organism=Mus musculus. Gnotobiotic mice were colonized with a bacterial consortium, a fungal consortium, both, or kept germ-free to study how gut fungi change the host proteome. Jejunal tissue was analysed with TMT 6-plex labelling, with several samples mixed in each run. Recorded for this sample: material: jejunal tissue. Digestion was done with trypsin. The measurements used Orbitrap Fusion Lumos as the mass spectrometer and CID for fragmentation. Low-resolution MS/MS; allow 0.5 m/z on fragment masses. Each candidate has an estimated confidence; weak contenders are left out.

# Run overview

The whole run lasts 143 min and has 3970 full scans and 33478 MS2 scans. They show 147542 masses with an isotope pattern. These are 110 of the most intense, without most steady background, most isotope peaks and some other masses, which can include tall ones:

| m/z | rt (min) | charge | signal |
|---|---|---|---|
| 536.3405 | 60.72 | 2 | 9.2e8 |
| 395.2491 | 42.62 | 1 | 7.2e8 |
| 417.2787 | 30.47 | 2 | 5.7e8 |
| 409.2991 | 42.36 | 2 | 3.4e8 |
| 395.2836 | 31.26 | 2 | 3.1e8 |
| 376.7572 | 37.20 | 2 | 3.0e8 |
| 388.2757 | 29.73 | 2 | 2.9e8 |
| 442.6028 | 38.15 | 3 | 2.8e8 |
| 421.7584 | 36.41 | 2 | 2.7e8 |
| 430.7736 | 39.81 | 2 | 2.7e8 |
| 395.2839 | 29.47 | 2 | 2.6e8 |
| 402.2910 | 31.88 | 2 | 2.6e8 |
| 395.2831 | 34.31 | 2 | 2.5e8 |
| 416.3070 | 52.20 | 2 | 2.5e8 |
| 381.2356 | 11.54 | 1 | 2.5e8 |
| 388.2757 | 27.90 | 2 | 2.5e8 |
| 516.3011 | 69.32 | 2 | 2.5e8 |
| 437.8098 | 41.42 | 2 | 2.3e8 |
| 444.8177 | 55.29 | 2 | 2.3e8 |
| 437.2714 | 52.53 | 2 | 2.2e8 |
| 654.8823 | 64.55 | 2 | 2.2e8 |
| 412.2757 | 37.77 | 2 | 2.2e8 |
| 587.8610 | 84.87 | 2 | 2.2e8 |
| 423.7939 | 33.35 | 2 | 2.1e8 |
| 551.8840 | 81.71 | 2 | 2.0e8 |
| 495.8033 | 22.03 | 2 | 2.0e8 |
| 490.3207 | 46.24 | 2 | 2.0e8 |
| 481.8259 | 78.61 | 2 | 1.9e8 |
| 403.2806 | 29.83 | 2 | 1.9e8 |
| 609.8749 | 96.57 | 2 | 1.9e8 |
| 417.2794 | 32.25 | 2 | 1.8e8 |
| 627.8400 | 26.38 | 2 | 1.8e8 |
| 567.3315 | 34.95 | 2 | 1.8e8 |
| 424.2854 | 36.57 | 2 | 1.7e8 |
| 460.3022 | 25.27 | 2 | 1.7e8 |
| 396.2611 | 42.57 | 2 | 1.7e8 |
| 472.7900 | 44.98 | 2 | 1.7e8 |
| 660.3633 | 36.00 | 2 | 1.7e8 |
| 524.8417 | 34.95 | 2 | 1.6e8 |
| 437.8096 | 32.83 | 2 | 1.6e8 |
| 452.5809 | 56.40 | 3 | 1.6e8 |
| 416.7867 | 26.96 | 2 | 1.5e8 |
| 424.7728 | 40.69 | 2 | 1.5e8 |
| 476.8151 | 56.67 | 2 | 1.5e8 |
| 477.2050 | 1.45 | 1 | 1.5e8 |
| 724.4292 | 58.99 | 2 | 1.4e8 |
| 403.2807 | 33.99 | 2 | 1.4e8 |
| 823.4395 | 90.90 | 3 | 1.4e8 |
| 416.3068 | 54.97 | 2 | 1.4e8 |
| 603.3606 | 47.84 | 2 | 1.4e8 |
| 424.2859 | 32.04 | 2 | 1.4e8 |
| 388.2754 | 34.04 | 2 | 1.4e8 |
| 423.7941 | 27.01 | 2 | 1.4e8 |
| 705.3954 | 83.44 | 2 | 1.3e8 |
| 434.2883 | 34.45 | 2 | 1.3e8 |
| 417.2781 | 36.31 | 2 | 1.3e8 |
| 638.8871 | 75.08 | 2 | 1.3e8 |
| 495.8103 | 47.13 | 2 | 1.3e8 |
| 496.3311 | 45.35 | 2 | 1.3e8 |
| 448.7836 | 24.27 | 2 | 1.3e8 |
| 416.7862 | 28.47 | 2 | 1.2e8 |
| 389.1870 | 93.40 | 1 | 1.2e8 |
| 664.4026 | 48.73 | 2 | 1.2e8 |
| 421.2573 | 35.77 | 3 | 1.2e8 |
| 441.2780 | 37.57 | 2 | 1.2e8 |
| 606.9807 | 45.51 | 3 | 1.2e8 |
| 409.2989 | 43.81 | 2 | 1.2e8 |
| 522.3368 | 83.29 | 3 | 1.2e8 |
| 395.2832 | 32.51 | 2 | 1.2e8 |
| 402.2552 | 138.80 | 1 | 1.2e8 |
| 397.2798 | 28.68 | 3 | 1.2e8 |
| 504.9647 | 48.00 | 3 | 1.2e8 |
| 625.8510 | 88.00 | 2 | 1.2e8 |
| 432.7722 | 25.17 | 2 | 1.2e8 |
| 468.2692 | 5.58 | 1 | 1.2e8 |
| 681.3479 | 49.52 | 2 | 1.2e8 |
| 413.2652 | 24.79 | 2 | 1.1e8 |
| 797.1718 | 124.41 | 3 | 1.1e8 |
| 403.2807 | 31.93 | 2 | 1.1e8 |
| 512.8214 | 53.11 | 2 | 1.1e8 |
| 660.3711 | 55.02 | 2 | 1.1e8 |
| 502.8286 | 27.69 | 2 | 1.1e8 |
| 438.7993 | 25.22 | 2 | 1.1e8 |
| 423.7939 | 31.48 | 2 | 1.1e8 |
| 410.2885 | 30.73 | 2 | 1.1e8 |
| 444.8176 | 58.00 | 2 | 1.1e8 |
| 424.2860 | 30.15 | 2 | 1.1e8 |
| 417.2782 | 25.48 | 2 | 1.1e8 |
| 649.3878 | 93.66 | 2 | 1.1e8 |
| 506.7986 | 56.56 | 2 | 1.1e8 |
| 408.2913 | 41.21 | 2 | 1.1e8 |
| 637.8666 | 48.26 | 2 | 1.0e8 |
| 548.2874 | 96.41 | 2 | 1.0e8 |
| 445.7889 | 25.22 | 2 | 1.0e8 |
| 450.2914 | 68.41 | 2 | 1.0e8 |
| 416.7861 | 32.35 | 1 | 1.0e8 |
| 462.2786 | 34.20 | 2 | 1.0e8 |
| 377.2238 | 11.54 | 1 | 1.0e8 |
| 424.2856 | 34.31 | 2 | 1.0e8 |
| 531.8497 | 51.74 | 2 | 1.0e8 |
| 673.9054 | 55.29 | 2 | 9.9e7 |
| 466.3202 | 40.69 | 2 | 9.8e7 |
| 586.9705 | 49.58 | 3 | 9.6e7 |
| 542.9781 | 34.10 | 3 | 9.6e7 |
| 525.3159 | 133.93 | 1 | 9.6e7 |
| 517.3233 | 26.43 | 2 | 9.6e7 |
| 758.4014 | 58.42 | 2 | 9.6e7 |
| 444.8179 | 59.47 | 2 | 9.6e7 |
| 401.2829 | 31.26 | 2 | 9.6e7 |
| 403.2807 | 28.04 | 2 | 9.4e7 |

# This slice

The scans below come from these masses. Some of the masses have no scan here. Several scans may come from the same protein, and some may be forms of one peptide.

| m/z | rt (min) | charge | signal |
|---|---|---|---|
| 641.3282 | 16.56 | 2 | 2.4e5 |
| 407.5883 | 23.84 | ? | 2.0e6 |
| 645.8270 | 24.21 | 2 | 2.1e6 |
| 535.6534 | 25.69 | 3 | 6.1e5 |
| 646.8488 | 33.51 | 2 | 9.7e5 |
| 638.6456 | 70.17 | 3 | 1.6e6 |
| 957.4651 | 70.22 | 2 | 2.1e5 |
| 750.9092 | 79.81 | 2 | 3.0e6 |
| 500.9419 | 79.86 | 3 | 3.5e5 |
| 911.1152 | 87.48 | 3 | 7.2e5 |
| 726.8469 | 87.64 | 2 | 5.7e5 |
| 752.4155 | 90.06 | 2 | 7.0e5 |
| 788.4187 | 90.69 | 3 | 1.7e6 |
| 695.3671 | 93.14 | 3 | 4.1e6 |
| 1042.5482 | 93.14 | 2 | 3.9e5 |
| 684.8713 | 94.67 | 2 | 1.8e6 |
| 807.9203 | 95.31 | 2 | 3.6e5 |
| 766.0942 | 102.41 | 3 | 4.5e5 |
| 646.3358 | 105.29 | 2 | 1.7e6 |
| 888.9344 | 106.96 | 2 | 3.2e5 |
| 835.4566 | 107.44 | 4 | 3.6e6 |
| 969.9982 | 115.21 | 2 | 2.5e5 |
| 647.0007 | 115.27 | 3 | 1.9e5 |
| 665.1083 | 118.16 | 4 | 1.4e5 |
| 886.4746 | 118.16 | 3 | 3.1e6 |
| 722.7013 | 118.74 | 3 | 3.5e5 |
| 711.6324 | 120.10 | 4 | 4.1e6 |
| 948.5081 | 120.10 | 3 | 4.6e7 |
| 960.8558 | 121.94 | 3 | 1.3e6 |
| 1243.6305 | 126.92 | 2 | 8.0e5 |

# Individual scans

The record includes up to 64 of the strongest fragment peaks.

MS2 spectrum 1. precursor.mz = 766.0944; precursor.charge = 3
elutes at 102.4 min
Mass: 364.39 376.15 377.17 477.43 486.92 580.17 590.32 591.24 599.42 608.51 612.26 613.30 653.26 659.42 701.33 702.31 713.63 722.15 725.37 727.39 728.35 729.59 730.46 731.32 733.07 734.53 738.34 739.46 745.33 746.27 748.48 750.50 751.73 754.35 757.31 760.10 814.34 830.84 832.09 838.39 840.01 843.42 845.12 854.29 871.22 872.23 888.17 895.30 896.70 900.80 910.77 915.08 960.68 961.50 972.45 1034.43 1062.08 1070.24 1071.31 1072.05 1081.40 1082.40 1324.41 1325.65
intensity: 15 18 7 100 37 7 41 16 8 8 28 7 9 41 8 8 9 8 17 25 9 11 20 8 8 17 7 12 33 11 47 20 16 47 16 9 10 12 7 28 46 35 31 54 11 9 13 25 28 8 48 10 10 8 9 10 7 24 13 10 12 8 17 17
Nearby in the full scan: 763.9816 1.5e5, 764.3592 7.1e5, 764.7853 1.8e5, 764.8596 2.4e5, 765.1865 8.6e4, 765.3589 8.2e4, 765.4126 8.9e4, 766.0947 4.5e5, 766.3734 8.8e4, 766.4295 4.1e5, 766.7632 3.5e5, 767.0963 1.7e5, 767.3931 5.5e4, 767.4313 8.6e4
Candidate: (+229.16)-PVADLLGWQDTGSHITK(+229.16), very high
Annotation: 364.39 (y4^2+); 376.15 (y1); 477.43 (y2); 486.92 (y11^3+ or y7^2+); 590.32 (y3); 591.24 (y3 iso1); 599.42 (y9-H2O^2+); 608.51 (y9^2+); 612.26 (b4); 613.30 (b4 iso1); 701.33 (y10^2+); 713.63 (b11^2+); 725.37 (b5); 727.39 (y4); 728.35 (y4 iso1); 733.07 (b12-H2O^2+); 760.10 (precursor-H2O^3+); 814.34 (y5); 838.39 (b6); 843.42 (y13^2+); 854.29 (b14^2+); 910.77 (b15^2+); 972.45 (y7); 1081.40 (b8); 1082.40 (b8 iso1)

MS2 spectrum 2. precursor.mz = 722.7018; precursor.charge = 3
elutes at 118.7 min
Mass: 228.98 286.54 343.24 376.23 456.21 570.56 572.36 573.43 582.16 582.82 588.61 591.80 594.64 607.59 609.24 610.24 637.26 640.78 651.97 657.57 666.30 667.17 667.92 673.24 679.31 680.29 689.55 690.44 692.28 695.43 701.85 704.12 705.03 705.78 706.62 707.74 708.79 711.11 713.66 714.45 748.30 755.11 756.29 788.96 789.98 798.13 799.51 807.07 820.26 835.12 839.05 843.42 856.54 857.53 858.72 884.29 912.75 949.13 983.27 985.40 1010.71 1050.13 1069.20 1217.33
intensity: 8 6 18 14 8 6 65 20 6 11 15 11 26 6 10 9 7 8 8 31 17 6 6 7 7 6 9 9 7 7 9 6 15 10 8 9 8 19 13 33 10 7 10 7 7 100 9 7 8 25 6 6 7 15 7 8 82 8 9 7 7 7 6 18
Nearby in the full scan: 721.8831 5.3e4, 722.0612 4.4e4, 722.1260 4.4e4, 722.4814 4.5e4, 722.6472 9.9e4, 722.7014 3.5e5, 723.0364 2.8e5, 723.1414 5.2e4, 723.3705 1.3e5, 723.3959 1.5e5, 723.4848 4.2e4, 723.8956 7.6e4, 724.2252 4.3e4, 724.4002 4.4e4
Candidate: TSDFWDSLQEASNLPVK(+229.16), high
Annotation: 343.24 (y4^2+); 376.23 (y1); 572.36 (y3); 573.43 (y3 iso1); 609.24 (a5); 637.26 (b5); 640.78 (b11^2+); 707.74 (y11^2+); 788.96 (b14-H2O^2+); 798.13 (b14^2+); 799.51 (y5)

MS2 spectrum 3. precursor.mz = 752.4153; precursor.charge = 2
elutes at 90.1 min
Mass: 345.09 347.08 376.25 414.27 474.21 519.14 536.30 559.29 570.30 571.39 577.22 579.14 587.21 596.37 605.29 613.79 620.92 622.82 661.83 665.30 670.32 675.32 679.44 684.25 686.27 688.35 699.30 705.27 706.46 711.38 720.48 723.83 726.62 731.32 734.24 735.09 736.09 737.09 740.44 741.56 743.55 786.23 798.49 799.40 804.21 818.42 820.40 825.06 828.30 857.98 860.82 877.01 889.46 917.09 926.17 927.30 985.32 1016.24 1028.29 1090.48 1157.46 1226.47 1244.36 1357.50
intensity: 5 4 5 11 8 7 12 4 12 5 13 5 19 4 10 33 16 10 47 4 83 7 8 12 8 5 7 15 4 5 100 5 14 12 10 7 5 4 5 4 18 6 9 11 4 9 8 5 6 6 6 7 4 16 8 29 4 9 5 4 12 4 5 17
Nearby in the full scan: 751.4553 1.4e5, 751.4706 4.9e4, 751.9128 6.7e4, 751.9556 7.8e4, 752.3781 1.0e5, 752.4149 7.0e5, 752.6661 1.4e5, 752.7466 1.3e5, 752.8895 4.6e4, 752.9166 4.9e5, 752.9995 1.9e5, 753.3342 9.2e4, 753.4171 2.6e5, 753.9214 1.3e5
Candidate: (+229.16)-VNQIGSVTESLQ, low; or (+229.16)-VNQIGSVTESIQ, low
The sequence fits with Ile and with Leu.
Annotation (first sequence): 347.08 (y3); 577.22 (y5); 684.25 (b4); 743.55 (precursor-H2O^2+); 820.40 (y8); 828.30 (b6); 927.30 (b7); 1028.29 (b8); 1157.46 (b9); 1226.47 (b10-H2O); 1244.36 (b10); 1357.50 (b11)

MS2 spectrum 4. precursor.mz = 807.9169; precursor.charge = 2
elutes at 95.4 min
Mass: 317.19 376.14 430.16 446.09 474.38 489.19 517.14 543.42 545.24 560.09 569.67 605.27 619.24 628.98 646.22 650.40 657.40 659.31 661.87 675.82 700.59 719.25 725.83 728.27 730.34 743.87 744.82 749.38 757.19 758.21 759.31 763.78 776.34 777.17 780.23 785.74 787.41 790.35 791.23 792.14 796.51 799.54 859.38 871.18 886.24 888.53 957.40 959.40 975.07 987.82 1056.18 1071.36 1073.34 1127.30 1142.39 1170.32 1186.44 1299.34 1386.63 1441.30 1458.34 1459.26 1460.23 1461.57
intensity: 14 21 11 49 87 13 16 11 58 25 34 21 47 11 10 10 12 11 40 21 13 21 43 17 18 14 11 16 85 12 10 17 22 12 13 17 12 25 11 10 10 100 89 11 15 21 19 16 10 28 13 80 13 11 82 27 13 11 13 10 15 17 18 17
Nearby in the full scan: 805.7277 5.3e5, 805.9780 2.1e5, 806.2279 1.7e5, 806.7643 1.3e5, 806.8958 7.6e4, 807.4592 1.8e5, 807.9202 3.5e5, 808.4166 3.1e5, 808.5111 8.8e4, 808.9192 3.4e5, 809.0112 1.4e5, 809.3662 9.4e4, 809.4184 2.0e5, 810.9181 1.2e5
Candidate: unidentified

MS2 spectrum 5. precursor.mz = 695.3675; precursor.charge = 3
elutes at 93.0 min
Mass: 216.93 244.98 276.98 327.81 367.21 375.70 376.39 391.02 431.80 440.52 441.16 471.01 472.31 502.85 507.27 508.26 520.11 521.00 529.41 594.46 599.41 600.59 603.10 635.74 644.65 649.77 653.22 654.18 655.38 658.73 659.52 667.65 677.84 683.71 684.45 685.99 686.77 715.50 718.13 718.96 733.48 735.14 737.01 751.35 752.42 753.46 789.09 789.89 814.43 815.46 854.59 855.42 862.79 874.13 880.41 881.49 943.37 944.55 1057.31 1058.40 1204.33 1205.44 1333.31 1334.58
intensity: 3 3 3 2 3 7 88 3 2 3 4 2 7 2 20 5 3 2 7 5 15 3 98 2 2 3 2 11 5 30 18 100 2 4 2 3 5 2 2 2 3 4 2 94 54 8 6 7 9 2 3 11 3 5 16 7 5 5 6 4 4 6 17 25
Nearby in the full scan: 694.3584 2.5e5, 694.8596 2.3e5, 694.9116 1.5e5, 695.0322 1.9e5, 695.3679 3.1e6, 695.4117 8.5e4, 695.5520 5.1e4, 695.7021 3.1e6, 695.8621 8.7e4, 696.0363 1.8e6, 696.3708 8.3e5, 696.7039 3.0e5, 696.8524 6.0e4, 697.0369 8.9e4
Candidate: (+229.16)-QLQSQENFEPFMK(+229.16), very high
Annotation: 327.81 (y3^2+); 376.39 (y1 or y4^2+); 472.31 (b6^2+); 507.27 (y2); 508.26 (y2 iso1); 529.41 (b7^2+); 599.41 (b3); 600.59 (b3 iso1); 603.10 (b8^2+); 635.74 (y8^2+); 654.18 (y3); 658.73 (b9-H2O^2+); 667.65 (b9^2+); 751.35 (y4); 752.42 (y4 iso1); 814.43 (b5); 815.46 (b5 iso1); 880.41 (y5); 881.49 (y5 iso1); 943.37 (b6); 1333.31 (b9)

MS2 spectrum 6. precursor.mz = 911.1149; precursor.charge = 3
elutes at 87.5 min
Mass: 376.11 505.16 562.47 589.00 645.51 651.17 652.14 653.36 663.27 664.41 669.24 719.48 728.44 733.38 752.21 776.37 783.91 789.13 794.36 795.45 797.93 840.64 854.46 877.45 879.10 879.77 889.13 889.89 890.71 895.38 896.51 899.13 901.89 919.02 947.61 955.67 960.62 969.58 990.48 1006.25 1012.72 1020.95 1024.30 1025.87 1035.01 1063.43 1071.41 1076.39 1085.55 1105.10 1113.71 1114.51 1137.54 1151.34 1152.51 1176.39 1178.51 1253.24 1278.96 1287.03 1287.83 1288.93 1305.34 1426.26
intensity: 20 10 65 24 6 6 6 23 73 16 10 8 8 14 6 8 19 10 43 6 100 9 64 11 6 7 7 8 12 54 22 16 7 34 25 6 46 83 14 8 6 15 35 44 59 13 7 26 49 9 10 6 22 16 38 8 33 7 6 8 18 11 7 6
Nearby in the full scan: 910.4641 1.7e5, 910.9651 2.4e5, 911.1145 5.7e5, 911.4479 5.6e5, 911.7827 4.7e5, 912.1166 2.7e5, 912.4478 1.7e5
Candidate: (+229.16)-RNEFTLGEEC(+57.02)ELETMTGEK(+229.16), very high
Annotation: 376.11 (y1); 505.16 (y2); 589.00 (b8^2+); 653.36 (b9^2+); 663.27 (y4); 664.41 (y4 iso1); 733.38 (b10^2+); 776.37 (b4); 794.36 (y5); 795.45 (y5 iso1); 797.93 (b11^2+); 854.46 (b12^2+); 877.45 (b5); 895.38 (y6); 896.51 (y6 iso1); 919.02 (b13^2+); 969.58 (b14^2+); 990.48 (b6); 1024.30 (y7); 1025.87 (b15-H2O^2+); 1035.01 (b15^2+); 1076.39 (b16-H2O^2+); 1085.55 (b16^2+); 1105.10 (b17-H2O^2+); 1137.54 (y8); 1176.39 (b8); 1178.51 (b18^2+)

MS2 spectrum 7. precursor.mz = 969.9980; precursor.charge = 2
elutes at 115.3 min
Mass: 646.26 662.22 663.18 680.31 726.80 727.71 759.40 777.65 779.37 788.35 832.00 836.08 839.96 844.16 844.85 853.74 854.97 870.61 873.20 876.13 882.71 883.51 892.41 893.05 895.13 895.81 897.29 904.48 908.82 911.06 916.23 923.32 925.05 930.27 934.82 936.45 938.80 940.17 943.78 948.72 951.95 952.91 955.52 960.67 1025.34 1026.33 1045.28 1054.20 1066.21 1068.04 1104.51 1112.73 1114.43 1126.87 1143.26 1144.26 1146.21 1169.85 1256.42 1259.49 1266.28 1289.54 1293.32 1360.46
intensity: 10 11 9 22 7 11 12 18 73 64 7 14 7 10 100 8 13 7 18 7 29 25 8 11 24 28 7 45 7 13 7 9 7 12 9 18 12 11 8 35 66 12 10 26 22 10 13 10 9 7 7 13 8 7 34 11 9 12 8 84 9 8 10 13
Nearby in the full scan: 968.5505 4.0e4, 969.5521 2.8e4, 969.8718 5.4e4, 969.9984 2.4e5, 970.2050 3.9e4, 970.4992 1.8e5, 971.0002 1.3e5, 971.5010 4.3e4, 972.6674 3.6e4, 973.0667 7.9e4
Candidate: (+229.16)-SVTELNGDTITNTMTL, very high
Annotation: 646.26 (b4); 873.20 (b6); 930.27 (b7); 960.67 (precursor-H2O^2+); 1045.28 (b8); 1066.21 (y10); 1259.49 (b10); 1293.32 (y12); 1360.46 (b11)

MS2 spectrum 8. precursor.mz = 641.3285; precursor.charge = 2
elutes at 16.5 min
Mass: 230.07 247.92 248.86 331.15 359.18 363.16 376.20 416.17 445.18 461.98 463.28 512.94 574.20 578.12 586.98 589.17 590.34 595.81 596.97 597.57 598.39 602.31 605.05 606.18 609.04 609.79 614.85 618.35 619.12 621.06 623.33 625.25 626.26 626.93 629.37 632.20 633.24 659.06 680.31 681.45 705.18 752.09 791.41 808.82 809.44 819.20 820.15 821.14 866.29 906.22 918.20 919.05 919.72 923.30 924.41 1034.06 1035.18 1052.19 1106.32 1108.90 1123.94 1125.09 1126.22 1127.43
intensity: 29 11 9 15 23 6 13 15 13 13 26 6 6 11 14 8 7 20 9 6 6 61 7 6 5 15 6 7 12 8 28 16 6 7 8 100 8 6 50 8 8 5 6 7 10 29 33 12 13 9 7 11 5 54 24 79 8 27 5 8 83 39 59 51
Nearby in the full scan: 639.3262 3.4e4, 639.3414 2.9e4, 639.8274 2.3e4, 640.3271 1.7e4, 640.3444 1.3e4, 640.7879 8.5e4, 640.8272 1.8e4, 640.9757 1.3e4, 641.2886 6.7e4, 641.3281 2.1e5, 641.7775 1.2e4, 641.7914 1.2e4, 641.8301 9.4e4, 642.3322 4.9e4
Candidate: (+229.16)-EGGEGC(+57.02)SK(+229.16), very high
Annotation: 331.15 (a1); 359.18 (b1); 376.20 (y1); 416.17 (b2); 445.18 (a3); 463.28 (y2); 574.20 (a4); 602.31 (b4); 623.33 (y3); 632.20 (precursor-H2O^2+); 680.31 (y4); 681.45 (y4 iso1); 809.44 (y5); 819.20 (b6); 866.29 (y6); 923.30 (y7); 924.41 (y7 iso1)

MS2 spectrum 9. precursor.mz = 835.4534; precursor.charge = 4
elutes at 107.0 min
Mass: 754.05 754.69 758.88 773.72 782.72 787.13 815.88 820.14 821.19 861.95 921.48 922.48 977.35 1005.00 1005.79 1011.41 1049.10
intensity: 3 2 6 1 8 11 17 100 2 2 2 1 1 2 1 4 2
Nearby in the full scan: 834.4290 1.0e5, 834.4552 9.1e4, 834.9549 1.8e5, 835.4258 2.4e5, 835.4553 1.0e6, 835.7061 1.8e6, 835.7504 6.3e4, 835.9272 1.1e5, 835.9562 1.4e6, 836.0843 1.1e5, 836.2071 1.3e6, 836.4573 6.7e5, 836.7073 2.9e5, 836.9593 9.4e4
Candidate: unassigned

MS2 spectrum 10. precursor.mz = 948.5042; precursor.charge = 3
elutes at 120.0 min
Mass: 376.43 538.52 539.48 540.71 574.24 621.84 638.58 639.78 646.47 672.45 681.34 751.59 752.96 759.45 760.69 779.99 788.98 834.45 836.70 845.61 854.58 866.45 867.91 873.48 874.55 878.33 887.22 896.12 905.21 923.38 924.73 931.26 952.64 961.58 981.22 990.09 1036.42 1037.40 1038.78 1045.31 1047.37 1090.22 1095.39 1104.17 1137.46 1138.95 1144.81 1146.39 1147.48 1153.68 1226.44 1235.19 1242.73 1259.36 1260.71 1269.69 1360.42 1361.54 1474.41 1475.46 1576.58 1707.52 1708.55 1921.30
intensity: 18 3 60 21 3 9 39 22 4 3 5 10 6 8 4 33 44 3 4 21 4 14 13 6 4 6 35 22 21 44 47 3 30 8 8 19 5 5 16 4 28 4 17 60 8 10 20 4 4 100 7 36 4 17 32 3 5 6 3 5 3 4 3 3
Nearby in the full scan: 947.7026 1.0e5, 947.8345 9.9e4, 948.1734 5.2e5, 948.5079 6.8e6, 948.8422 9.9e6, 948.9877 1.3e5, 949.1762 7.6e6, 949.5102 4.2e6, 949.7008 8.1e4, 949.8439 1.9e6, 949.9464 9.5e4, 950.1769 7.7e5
Candidate: (+229.16)-SVTELNGDTITNTMTLGDIVYK(+229.16), very high
Annotation: 376.43 (y1 or y4^2+); 539.48 (y2); 638.58 (y3); 646.47 (b4); 751.59 (y4); 759.45 (b5); 866.45 (y5); 873.48 (b6); 874.55 (b6 iso1); 923.38 (y6); 1047.37 (b18^2+); 1242.73 (b10-NH3)

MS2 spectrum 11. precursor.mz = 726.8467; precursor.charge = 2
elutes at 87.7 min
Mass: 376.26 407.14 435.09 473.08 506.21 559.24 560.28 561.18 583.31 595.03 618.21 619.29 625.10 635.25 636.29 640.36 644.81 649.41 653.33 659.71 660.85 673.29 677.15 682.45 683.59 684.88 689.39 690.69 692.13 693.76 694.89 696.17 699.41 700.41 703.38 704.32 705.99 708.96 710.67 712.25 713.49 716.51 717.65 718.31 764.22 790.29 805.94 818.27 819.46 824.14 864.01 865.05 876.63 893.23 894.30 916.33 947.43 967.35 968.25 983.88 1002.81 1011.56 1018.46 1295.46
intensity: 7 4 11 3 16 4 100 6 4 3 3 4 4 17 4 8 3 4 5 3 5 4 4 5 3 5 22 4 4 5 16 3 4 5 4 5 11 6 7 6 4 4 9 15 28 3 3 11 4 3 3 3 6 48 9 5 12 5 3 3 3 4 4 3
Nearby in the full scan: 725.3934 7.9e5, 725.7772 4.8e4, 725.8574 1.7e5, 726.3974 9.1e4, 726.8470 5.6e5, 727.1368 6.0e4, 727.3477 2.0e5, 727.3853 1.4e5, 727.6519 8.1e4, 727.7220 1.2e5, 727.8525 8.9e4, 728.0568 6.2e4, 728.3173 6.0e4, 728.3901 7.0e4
Candidate: (+42.01)-MNFAEEEPSK(+229.16), very high
Annotation: 376.26 (y1); 407.14 (a3); 435.09 (b3); 506.21 (b4); 560.28 (y3); 561.18 (y3 iso1); 583.31 (y8^2+); 618.21 (b5-NH3); 635.25 (b5); 636.29 (b5 iso1); 640.36 (y9^2+); 689.39 (y4); 717.65 (precursor-H2O^2+); 764.22 (b6); 818.27 (y5); 819.46 (y5 iso1); 893.23 (b7); 894.30 (b7 iso1); 947.43 (y6); 1018.46 (y7)

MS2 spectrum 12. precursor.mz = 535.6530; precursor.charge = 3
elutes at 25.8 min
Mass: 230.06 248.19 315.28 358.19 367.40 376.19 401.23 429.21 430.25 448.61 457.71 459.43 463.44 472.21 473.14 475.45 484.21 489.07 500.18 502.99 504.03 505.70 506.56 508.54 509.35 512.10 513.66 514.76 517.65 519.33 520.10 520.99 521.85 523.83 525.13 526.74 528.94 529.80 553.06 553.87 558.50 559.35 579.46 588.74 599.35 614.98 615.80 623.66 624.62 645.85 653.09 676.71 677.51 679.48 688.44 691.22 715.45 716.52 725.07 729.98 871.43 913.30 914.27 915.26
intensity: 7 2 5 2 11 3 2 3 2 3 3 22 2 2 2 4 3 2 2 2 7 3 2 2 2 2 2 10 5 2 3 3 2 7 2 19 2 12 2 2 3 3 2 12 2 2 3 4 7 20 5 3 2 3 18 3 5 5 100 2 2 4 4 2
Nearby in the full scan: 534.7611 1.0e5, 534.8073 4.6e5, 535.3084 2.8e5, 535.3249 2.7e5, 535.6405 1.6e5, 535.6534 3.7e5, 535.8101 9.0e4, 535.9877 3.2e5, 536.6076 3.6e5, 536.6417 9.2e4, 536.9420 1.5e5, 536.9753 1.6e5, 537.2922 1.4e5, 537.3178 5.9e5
Candidate: (+229.16)-AEEEPSK(+229.16)K(+229.16), very high
Annotation: 367.40 (y2^2+); 376.19 (y1); 459.43 (y4^2+); 514.76 (y5-H2O^2+); 529.80 (precursor-H2O^3+); 559.35 (b3); 588.74 (y6^2+); 688.44 (b4)

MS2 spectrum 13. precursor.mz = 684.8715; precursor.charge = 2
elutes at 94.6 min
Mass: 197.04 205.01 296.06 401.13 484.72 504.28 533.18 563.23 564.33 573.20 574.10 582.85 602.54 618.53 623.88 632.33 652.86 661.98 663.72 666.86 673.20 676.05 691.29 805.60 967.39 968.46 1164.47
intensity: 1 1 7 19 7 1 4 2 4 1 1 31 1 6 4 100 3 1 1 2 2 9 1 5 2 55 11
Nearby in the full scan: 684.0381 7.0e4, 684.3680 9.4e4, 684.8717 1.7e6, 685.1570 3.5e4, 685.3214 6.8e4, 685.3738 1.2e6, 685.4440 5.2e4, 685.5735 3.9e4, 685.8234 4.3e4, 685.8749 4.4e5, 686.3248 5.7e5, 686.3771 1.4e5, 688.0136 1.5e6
Candidate: (+229.16)-SFVQNYPVVS, very high
Annotation: 205.01 (y2); 401.13 (y4); 563.23 (b3); 564.33 (y5); 673.20 (b4-H2O); 676.05 (precursor-H2O^2+); 691.29 (b4); 968.46 (b6); 1164.47 (b8)

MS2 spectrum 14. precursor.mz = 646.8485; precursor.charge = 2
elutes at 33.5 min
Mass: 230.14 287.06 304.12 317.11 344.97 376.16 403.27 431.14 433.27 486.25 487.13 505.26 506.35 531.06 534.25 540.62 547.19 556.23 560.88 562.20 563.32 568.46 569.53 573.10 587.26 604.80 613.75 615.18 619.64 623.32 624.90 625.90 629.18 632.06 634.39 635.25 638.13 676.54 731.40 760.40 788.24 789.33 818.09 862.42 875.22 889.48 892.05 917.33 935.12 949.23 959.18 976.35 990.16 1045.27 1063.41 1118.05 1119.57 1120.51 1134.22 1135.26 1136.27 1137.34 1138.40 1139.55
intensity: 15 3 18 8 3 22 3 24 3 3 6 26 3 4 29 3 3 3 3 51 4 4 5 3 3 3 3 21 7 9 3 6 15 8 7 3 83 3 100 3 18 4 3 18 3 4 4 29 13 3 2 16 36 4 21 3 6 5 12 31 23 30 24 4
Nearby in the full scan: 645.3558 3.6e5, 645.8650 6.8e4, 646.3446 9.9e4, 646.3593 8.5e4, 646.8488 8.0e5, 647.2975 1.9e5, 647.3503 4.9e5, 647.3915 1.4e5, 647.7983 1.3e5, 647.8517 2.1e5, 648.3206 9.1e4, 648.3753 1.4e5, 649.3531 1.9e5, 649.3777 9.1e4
Candidate: (+229.16)-SNMPEEK(+229.16), very high
Annotation: 317.11 (b1); 376.16 (y1); 403.27 (a2); 431.14 (b2); 487.13 (y2-H2O); 505.26 (y2); 506.35 (y2 iso1); 534.25 (a3); 562.20 (b3); 563.32 (b3 iso1); 634.39 (y3); 635.25 (y3 iso1); 638.13 (precursor-H2O^2+); 731.40 (y4); 788.24 (b5); 789.33 (b5 iso1); 862.42 (y5); 917.33 (b6); 976.35 (y6)

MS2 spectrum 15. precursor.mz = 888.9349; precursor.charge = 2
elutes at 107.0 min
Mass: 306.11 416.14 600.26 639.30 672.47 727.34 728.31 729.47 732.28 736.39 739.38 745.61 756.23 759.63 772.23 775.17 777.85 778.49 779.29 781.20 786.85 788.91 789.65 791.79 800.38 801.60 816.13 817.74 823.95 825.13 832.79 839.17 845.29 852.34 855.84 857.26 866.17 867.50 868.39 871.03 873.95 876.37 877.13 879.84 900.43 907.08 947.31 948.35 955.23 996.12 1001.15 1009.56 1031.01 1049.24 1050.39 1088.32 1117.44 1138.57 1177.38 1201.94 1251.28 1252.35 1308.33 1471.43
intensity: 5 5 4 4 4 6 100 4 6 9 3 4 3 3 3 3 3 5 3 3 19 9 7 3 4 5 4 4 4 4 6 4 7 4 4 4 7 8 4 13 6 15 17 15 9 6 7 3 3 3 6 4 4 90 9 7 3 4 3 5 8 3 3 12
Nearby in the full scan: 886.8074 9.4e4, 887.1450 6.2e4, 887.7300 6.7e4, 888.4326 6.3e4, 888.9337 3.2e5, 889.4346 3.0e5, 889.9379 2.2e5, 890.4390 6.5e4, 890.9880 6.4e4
Candidate: (+229.16)-ADPSQPPSELGYTW, very high
Annotation: 306.11 (y2); 416.14 (b2); 600.26 (b4); 728.31 (b5); 729.47 (b5 iso1); 825.13 (b6); 879.84 (precursor-H2O^2+); 1049.24 (y9); 1050.39 (y9 iso1); 1177.38 (y10); 1251.28 (b10); 1252.35 (b10 iso1); 1308.33 (b11); 1471.43 (b12)

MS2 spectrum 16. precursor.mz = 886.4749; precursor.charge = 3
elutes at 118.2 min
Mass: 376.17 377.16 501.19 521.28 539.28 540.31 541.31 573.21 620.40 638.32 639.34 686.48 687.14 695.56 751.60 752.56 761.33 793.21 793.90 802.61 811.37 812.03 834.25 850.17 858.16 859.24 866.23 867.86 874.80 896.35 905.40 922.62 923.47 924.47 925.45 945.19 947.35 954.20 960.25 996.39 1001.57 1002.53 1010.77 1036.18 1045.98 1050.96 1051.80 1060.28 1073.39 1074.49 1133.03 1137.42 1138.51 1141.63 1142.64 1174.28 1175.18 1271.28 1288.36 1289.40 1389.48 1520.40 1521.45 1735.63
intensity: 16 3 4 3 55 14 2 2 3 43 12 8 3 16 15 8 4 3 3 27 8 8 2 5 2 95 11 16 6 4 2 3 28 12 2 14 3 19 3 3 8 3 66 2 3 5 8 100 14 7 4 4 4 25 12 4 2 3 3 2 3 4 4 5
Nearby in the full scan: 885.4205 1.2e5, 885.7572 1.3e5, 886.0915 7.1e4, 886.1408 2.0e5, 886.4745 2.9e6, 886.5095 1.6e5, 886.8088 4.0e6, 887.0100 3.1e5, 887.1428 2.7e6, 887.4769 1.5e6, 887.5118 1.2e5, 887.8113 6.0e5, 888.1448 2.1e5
Against scan 10, this peptide measures about 186.09 Da lighter. Recurring here: scan 10's y2, y3, y4, y5 and y6. Moved by the same mass, divided by the ion's charge: scan 10's b5 to 573.21 (b3 here), b18^2+ to 954.20 (b16^2+ here).
Candidate: (+229.16)-TELNGDTITNTMTLGDIVYK(+229.16), very high
Annotation: 376.17 (y1); 377.16 (y1 iso1); 521.28 (y2-H2O); 539.28 (y2); 540.31 (y2 iso1); 573.21 (b3); 620.40 (y3-H2O); 638.32 (y3); 639.34 (y3 iso1); 686.48 (b11-H2O^2+); 695.56 (b11^2+); 751.60 (y4); 752.56 (y4 iso1); 802.61 (b13-H2O^2+); 811.37 (b13^2+); 859.24 (b6); 866.23 (y5); 867.86 (b14^2+); 896.35 (b15^2+); 905.40 (y6-H2O); 923.47 (y6); 924.47 (y6 iso1); 945.19 (b16-H2O^2+); 954.20 (b16^2+); 960.25 (b7); 1001.57 (b17-H2O^2+); 1010.77 (b17^2+); 1050.96 (b18-H2O^2+); 1060.28 (b18^2+); 1073.39 (b8); 1074.49 (b8 iso1); 1137.42 (y8); 1141.63 (b19^2+); 1389.48 (b11)

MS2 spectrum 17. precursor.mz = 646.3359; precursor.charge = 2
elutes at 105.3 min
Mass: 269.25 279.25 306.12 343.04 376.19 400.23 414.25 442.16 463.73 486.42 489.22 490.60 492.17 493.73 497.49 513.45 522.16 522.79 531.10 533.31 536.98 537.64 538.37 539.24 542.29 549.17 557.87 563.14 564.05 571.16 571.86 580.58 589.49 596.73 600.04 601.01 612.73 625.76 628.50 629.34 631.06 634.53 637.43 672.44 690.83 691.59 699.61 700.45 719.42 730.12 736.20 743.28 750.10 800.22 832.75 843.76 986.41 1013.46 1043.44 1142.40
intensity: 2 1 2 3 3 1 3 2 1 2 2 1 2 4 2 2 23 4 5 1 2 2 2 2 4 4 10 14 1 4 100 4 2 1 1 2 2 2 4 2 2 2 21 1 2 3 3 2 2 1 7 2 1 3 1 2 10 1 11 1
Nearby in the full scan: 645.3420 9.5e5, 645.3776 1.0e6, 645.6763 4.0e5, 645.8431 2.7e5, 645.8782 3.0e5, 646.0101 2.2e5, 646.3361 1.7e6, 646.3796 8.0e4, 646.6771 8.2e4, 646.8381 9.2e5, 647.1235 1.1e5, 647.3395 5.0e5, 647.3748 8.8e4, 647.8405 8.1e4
Candidate: (+229.16)-LAQSNGWGVM, very high
Annotation: 343.04 (b1); 414.25 (b2); 492.17 (y4); 531.10 (y5-H2O); 542.29 (b3); 549.17 (y5); 637.43 (precursor-H2O^2+); 743.28 (b5); 800.22 (b6); 986.41 (b7); 1043.44 (b8)

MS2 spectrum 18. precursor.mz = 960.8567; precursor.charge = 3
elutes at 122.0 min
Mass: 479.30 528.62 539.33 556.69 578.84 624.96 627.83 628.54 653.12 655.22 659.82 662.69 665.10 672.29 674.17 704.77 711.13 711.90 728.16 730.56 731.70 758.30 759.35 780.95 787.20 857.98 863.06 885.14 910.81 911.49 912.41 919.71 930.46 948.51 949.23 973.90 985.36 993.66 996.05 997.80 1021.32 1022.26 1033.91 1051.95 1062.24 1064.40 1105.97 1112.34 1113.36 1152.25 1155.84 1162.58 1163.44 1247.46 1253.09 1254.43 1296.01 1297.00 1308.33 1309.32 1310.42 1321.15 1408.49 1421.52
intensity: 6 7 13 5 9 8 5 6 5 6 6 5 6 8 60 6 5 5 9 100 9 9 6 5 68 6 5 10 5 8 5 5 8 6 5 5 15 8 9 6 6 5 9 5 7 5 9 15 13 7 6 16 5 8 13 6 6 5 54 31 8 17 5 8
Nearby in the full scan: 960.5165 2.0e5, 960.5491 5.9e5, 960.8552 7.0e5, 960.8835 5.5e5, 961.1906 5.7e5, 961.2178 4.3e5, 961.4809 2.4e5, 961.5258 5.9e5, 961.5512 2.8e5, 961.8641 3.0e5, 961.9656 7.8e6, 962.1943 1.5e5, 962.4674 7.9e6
Candidate: (+229.16)-HIADLAGNPEVILPVPAFNVINGGSH, low
Annotation: 556.69 (y11^2+); 674.17 (b11^2+); 711.13 (y14^2+); 730.56 (b12^2+); 787.20 (b13^2+); 885.14 (b15^2+); 930.46 (y18^2+); 1021.32 (b8); 1033.91 (b18-NH3^2+ or b18-H2O^2+); 1112.34 (y11); 1113.36 (y11 iso1); 1247.46 (b10); 1308.33 (y13); 1309.32 (y13 iso1); 1421.52 (y14)

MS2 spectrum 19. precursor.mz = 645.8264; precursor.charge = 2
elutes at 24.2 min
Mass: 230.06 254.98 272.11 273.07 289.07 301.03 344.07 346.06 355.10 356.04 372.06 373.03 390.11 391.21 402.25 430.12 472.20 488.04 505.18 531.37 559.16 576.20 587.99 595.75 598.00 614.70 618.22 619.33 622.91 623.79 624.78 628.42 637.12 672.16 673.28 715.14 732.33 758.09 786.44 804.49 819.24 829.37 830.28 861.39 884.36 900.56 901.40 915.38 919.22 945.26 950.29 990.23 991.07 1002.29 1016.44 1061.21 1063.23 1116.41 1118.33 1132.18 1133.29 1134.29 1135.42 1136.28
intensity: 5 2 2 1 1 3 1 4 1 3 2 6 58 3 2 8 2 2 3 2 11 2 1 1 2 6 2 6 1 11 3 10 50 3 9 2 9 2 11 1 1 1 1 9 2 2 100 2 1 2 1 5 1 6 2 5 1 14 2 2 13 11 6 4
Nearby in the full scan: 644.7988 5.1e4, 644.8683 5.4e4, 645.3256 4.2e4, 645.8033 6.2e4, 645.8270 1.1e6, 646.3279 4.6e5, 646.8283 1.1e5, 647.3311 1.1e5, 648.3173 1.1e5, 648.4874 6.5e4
Candidate: (+229.16)-AEENLDTNR, very high
Annotation: 272.11 (y2-NH3); 289.07 (y2); 301.03 (b1); 373.03 (y3-NH3); 390.11 (y3); 391.21 (y3 iso1); 402.25 (a2); 430.12 (b2); 505.18 (y4); 559.16 (b3); 637.12 (precursor-H2O^2+); 673.28 (b4); 732.33 (y6); 786.44 (b5); 861.39 (y7); 901.40 (b6); 990.23 (y8); 991.07 (y8 iso1); 1002.29 (b7); 1116.41 (b8)

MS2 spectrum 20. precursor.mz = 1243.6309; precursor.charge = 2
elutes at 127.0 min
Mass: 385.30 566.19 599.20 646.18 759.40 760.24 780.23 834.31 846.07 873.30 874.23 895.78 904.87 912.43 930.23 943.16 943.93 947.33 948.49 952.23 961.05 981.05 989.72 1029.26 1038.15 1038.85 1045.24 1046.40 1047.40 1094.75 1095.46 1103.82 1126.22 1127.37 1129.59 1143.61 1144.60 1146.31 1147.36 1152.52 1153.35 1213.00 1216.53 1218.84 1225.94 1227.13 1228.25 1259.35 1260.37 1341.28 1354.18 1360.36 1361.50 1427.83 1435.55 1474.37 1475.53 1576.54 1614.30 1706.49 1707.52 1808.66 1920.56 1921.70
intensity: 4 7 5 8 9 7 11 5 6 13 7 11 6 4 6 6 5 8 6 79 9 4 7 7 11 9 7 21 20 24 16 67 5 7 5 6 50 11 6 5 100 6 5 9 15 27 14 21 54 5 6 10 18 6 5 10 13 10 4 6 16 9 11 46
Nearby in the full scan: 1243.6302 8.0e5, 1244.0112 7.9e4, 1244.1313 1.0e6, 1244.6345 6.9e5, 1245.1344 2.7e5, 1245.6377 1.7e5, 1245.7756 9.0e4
Relative to scan 10, the neutral mass is about 357.24 Da lighter. Shared peaks include scan 10's b4, b5 and b6. Moved by the same mass: scan 10's y6 to 566.19 (y5 here).
Candidate: (+229.16)-SVTELNGDTITNTMTLGDIVY, high
Annotation: 566.19 (y5); 646.18 (b4); 759.40 (b5); 780.23 (y7); 873.30 (b6); 874.23 (b6 iso1); 930.23 (b7); 1045.24 (b8); 1126.22 (y10); 1146.31 (b9); 1147.36 (b9 iso1); 1227.13 (y11); 1228.25 (y11 iso1); 1259.35 (b10); 1360.36 (b11); 1474.37 (b12); 1706.49 (b14); 1920.56 (b16)

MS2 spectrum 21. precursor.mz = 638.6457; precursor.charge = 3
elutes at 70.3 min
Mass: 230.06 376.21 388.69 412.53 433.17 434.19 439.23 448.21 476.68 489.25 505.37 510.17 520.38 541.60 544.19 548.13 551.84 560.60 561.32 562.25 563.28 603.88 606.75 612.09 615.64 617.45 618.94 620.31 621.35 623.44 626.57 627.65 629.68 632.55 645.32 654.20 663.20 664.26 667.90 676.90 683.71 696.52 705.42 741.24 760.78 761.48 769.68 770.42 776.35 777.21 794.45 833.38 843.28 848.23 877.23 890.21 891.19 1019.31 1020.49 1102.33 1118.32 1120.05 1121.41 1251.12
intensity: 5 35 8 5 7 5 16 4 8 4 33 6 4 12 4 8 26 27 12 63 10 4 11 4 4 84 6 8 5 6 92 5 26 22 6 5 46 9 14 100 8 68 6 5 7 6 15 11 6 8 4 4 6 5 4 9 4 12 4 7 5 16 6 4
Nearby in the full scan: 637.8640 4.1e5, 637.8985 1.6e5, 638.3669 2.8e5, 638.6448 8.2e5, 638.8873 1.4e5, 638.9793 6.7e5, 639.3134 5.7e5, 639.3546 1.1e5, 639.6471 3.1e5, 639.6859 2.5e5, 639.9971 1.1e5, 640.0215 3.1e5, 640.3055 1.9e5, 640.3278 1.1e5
Relative to scan 6, this peptide measures about 817.41 Da lighter. The peaks in common include that scan's y1, y2, y4 and y5. Moved by the same mass, divided by the ion's charge: that scan's b13^2+ to 510.17 (b6^2+ here), b15^2+ to 626.57 (b8^2+ here), b16^2+ to 676.90 (b9^2+ here).
Candidate: (+229.16)-EEC(+57.02)ELETMTGEK(+229.16), very high
Annotation: 376.21 (y1); 439.23 (y6-H2O^2+); 448.21 (y6^2+); 505.37 (y2); 510.17 (b6^2+); 544.19 (y3-H2O); 551.84 (b7-H2O^2+); 562.25 (y3); 563.28 (y3 iso1); 617.45 (b8-H2O^2+); 620.31 (a3); 626.57 (b8^2+); 632.55 (precursor-H2O^3+); 645.32 (y4-H2O); 663.20 (y4); 664.26 (y4 iso1); 667.90 (b9-H2O^2+); 676.90 (b9^2+); 696.52 (b10-H2O^2+); 760.78 (b11-H2O^2+); 776.35 (y5-H2O); 777.21 (b4); 794.45 (y5); 890.21 (b5); 891.19 (b5 iso1); 1019.31 (b6); 1020.49 (b6 iso1); 1102.33 (b7-H2O)

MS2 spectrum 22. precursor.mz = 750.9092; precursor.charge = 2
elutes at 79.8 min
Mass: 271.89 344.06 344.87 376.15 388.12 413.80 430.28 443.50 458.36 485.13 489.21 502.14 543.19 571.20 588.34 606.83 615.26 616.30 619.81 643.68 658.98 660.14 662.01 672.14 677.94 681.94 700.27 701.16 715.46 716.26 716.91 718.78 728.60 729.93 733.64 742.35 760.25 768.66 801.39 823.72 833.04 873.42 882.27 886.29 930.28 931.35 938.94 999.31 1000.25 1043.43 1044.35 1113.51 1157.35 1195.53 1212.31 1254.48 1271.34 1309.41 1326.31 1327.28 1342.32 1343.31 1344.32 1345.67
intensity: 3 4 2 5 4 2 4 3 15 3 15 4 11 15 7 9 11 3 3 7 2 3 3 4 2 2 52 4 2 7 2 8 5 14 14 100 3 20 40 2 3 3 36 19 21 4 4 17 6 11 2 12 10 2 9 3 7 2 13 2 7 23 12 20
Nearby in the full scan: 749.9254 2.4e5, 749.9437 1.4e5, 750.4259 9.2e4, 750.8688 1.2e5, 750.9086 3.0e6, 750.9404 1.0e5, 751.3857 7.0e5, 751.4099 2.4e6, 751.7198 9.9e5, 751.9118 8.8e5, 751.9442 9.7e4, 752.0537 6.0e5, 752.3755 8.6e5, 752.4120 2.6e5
Candidate: (+229.16)-NNIEWLNVNR, very high
Annotation: 344.06 (b1); 388.12 (y3); 430.28 (a2); 458.36 (b2); 485.13 (y4-NH3); 502.14 (y4); 543.19 (a3); 571.20 (b3); 615.26 (y5); 616.30 (y5 iso1); 672.14 (a4); 700.27 (b4); 701.16 (b4 iso1); 801.39 (y6); 886.29 (b5); 930.28 (y7); 931.35 (y7 iso1); 999.31 (b6); 1000.25 (b6 iso1); 1043.43 (y8); 1044.35 (y8 iso1); 1113.51 (b7); 1157.35 (y9); 1195.53 (b8-NH3); 1212.31 (b8); 1309.41 (b9-NH3)

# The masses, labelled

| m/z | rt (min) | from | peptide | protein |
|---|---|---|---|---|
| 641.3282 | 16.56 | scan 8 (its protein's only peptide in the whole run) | (+229.16)-EGGEGC(+57.02)SK(+229.16) | Htatsf1 (rests on one peptide) |
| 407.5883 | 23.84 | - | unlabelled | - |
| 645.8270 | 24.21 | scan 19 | (+229.16)-AEENLDTNR | Itln1 (or a close relative) |
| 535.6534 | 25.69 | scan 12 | (+229.16)-AEEEPSK(+229.16)K(+229.16) | Enpep |
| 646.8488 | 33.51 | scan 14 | (+229.16)-SNMPEEK(+229.16) | Enpep |
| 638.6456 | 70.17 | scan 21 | (+229.16)-EEC(+57.02)ELETMTGEK(+229.16) | Fabp1 |
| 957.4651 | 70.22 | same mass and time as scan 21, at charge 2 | (+229.16)-EEC(+57.02)ELETMTGEK(+229.16) | Fabp1 |
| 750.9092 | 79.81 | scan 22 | (+229.16)-NNIEWLNVNR | Enpep |
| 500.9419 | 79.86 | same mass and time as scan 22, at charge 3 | (+229.16)-NNIEWLNVNR | Enpep |
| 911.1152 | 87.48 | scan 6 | (+229.16)-RNEFTLGEEC(+57.02)ELETMTGEK(+229.16) | Fabp1 |
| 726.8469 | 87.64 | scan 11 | (+42.01)-MNFAEEEPSK(+229.16) | Enpep |
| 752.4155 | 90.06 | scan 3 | (+229.16)-VNQIGSVTESLQ (I or L uncertain) | Eno1 (or a close relative) |
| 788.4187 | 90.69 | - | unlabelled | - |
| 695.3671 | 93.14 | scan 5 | (+229.16)-QLQSQENFEPFMK(+229.16) | Fabp1 |
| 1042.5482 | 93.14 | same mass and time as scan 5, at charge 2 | (+229.16)-QLQSQENFEPFMK(+229.16) | Fabp1 |
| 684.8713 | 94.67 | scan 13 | (+229.16)-SFVQNYPVVS | Eno1 |
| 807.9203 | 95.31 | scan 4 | unlabelled | - |
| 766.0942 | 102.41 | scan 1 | (+229.16)-PVADLLGWQDTGSHITK(+229.16) | Enpep |
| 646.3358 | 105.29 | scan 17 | (+229.16)-LAQSNGWGVM | Eno1 (or a close relative) |
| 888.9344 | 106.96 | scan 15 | (+229.16)-ADPSQPPSELGYTW | Enpep |
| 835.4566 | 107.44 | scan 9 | unlabelled | - |
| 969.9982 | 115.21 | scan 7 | (+229.16)-SVTELNGDTITNTMTL | Fabp1 |
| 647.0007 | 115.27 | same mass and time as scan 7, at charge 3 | (+229.16)-SVTELNGDTITNTMTL | Fabp1 |
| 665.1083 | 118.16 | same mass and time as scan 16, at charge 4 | (+229.16)-TELNGDTITNTMTLGDIVYK(+229.16) | Fabp1 |
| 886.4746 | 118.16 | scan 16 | (+229.16)-TELNGDTITNTMTLGDIVYK(+229.16) | Fabp1 |
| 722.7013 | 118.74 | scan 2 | TSDFWDSLQEASNLPVK(+229.16) | Enpep |
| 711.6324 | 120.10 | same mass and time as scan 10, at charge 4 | (+229.16)-SVTELNGDTITNTMTLGDIVYK(+229.16) | Fabp1 |
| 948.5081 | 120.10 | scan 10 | (+229.16)-SVTELNGDTITNTMTLGDIVYK(+229.16) | Fabp1 |
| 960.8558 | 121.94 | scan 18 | (+229.16)-HIADLAGNPEVILPVPAFNVINGGSH (uncertain) | Eno1, if the peptide is right |
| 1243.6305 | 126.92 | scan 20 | (+229.16)-SVTELNGDTITNTMTLGDIVY | Fabp1 |

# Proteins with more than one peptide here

- Scans 1, 2, 11, 12, 14, 15 and 22: 7 peptides of Glutamyl aminopeptidase (Enpep, P16406). These scans cover residues 1-11, 249-255, 508-524, 558-571, 717-733 and 925-934 of its 945 residues.
- Scans 3, 13 and 17: 3 peptides of Alpha-enolase (Eno1, P17182). These scans cover residues 282-291, 344-355 and 359-368 of its 434 residues. 2 of the peptides could also come from a close relative. Scan 18 may belong here too.
- Scans 5, 6, 7, 10, 16, 20 and 21: 7 peptides of Fatty acid-binding protein, liver (Fabp1, P12710). These scans cover residues 8-20, 60-78 and 100-121 of its 127 residues.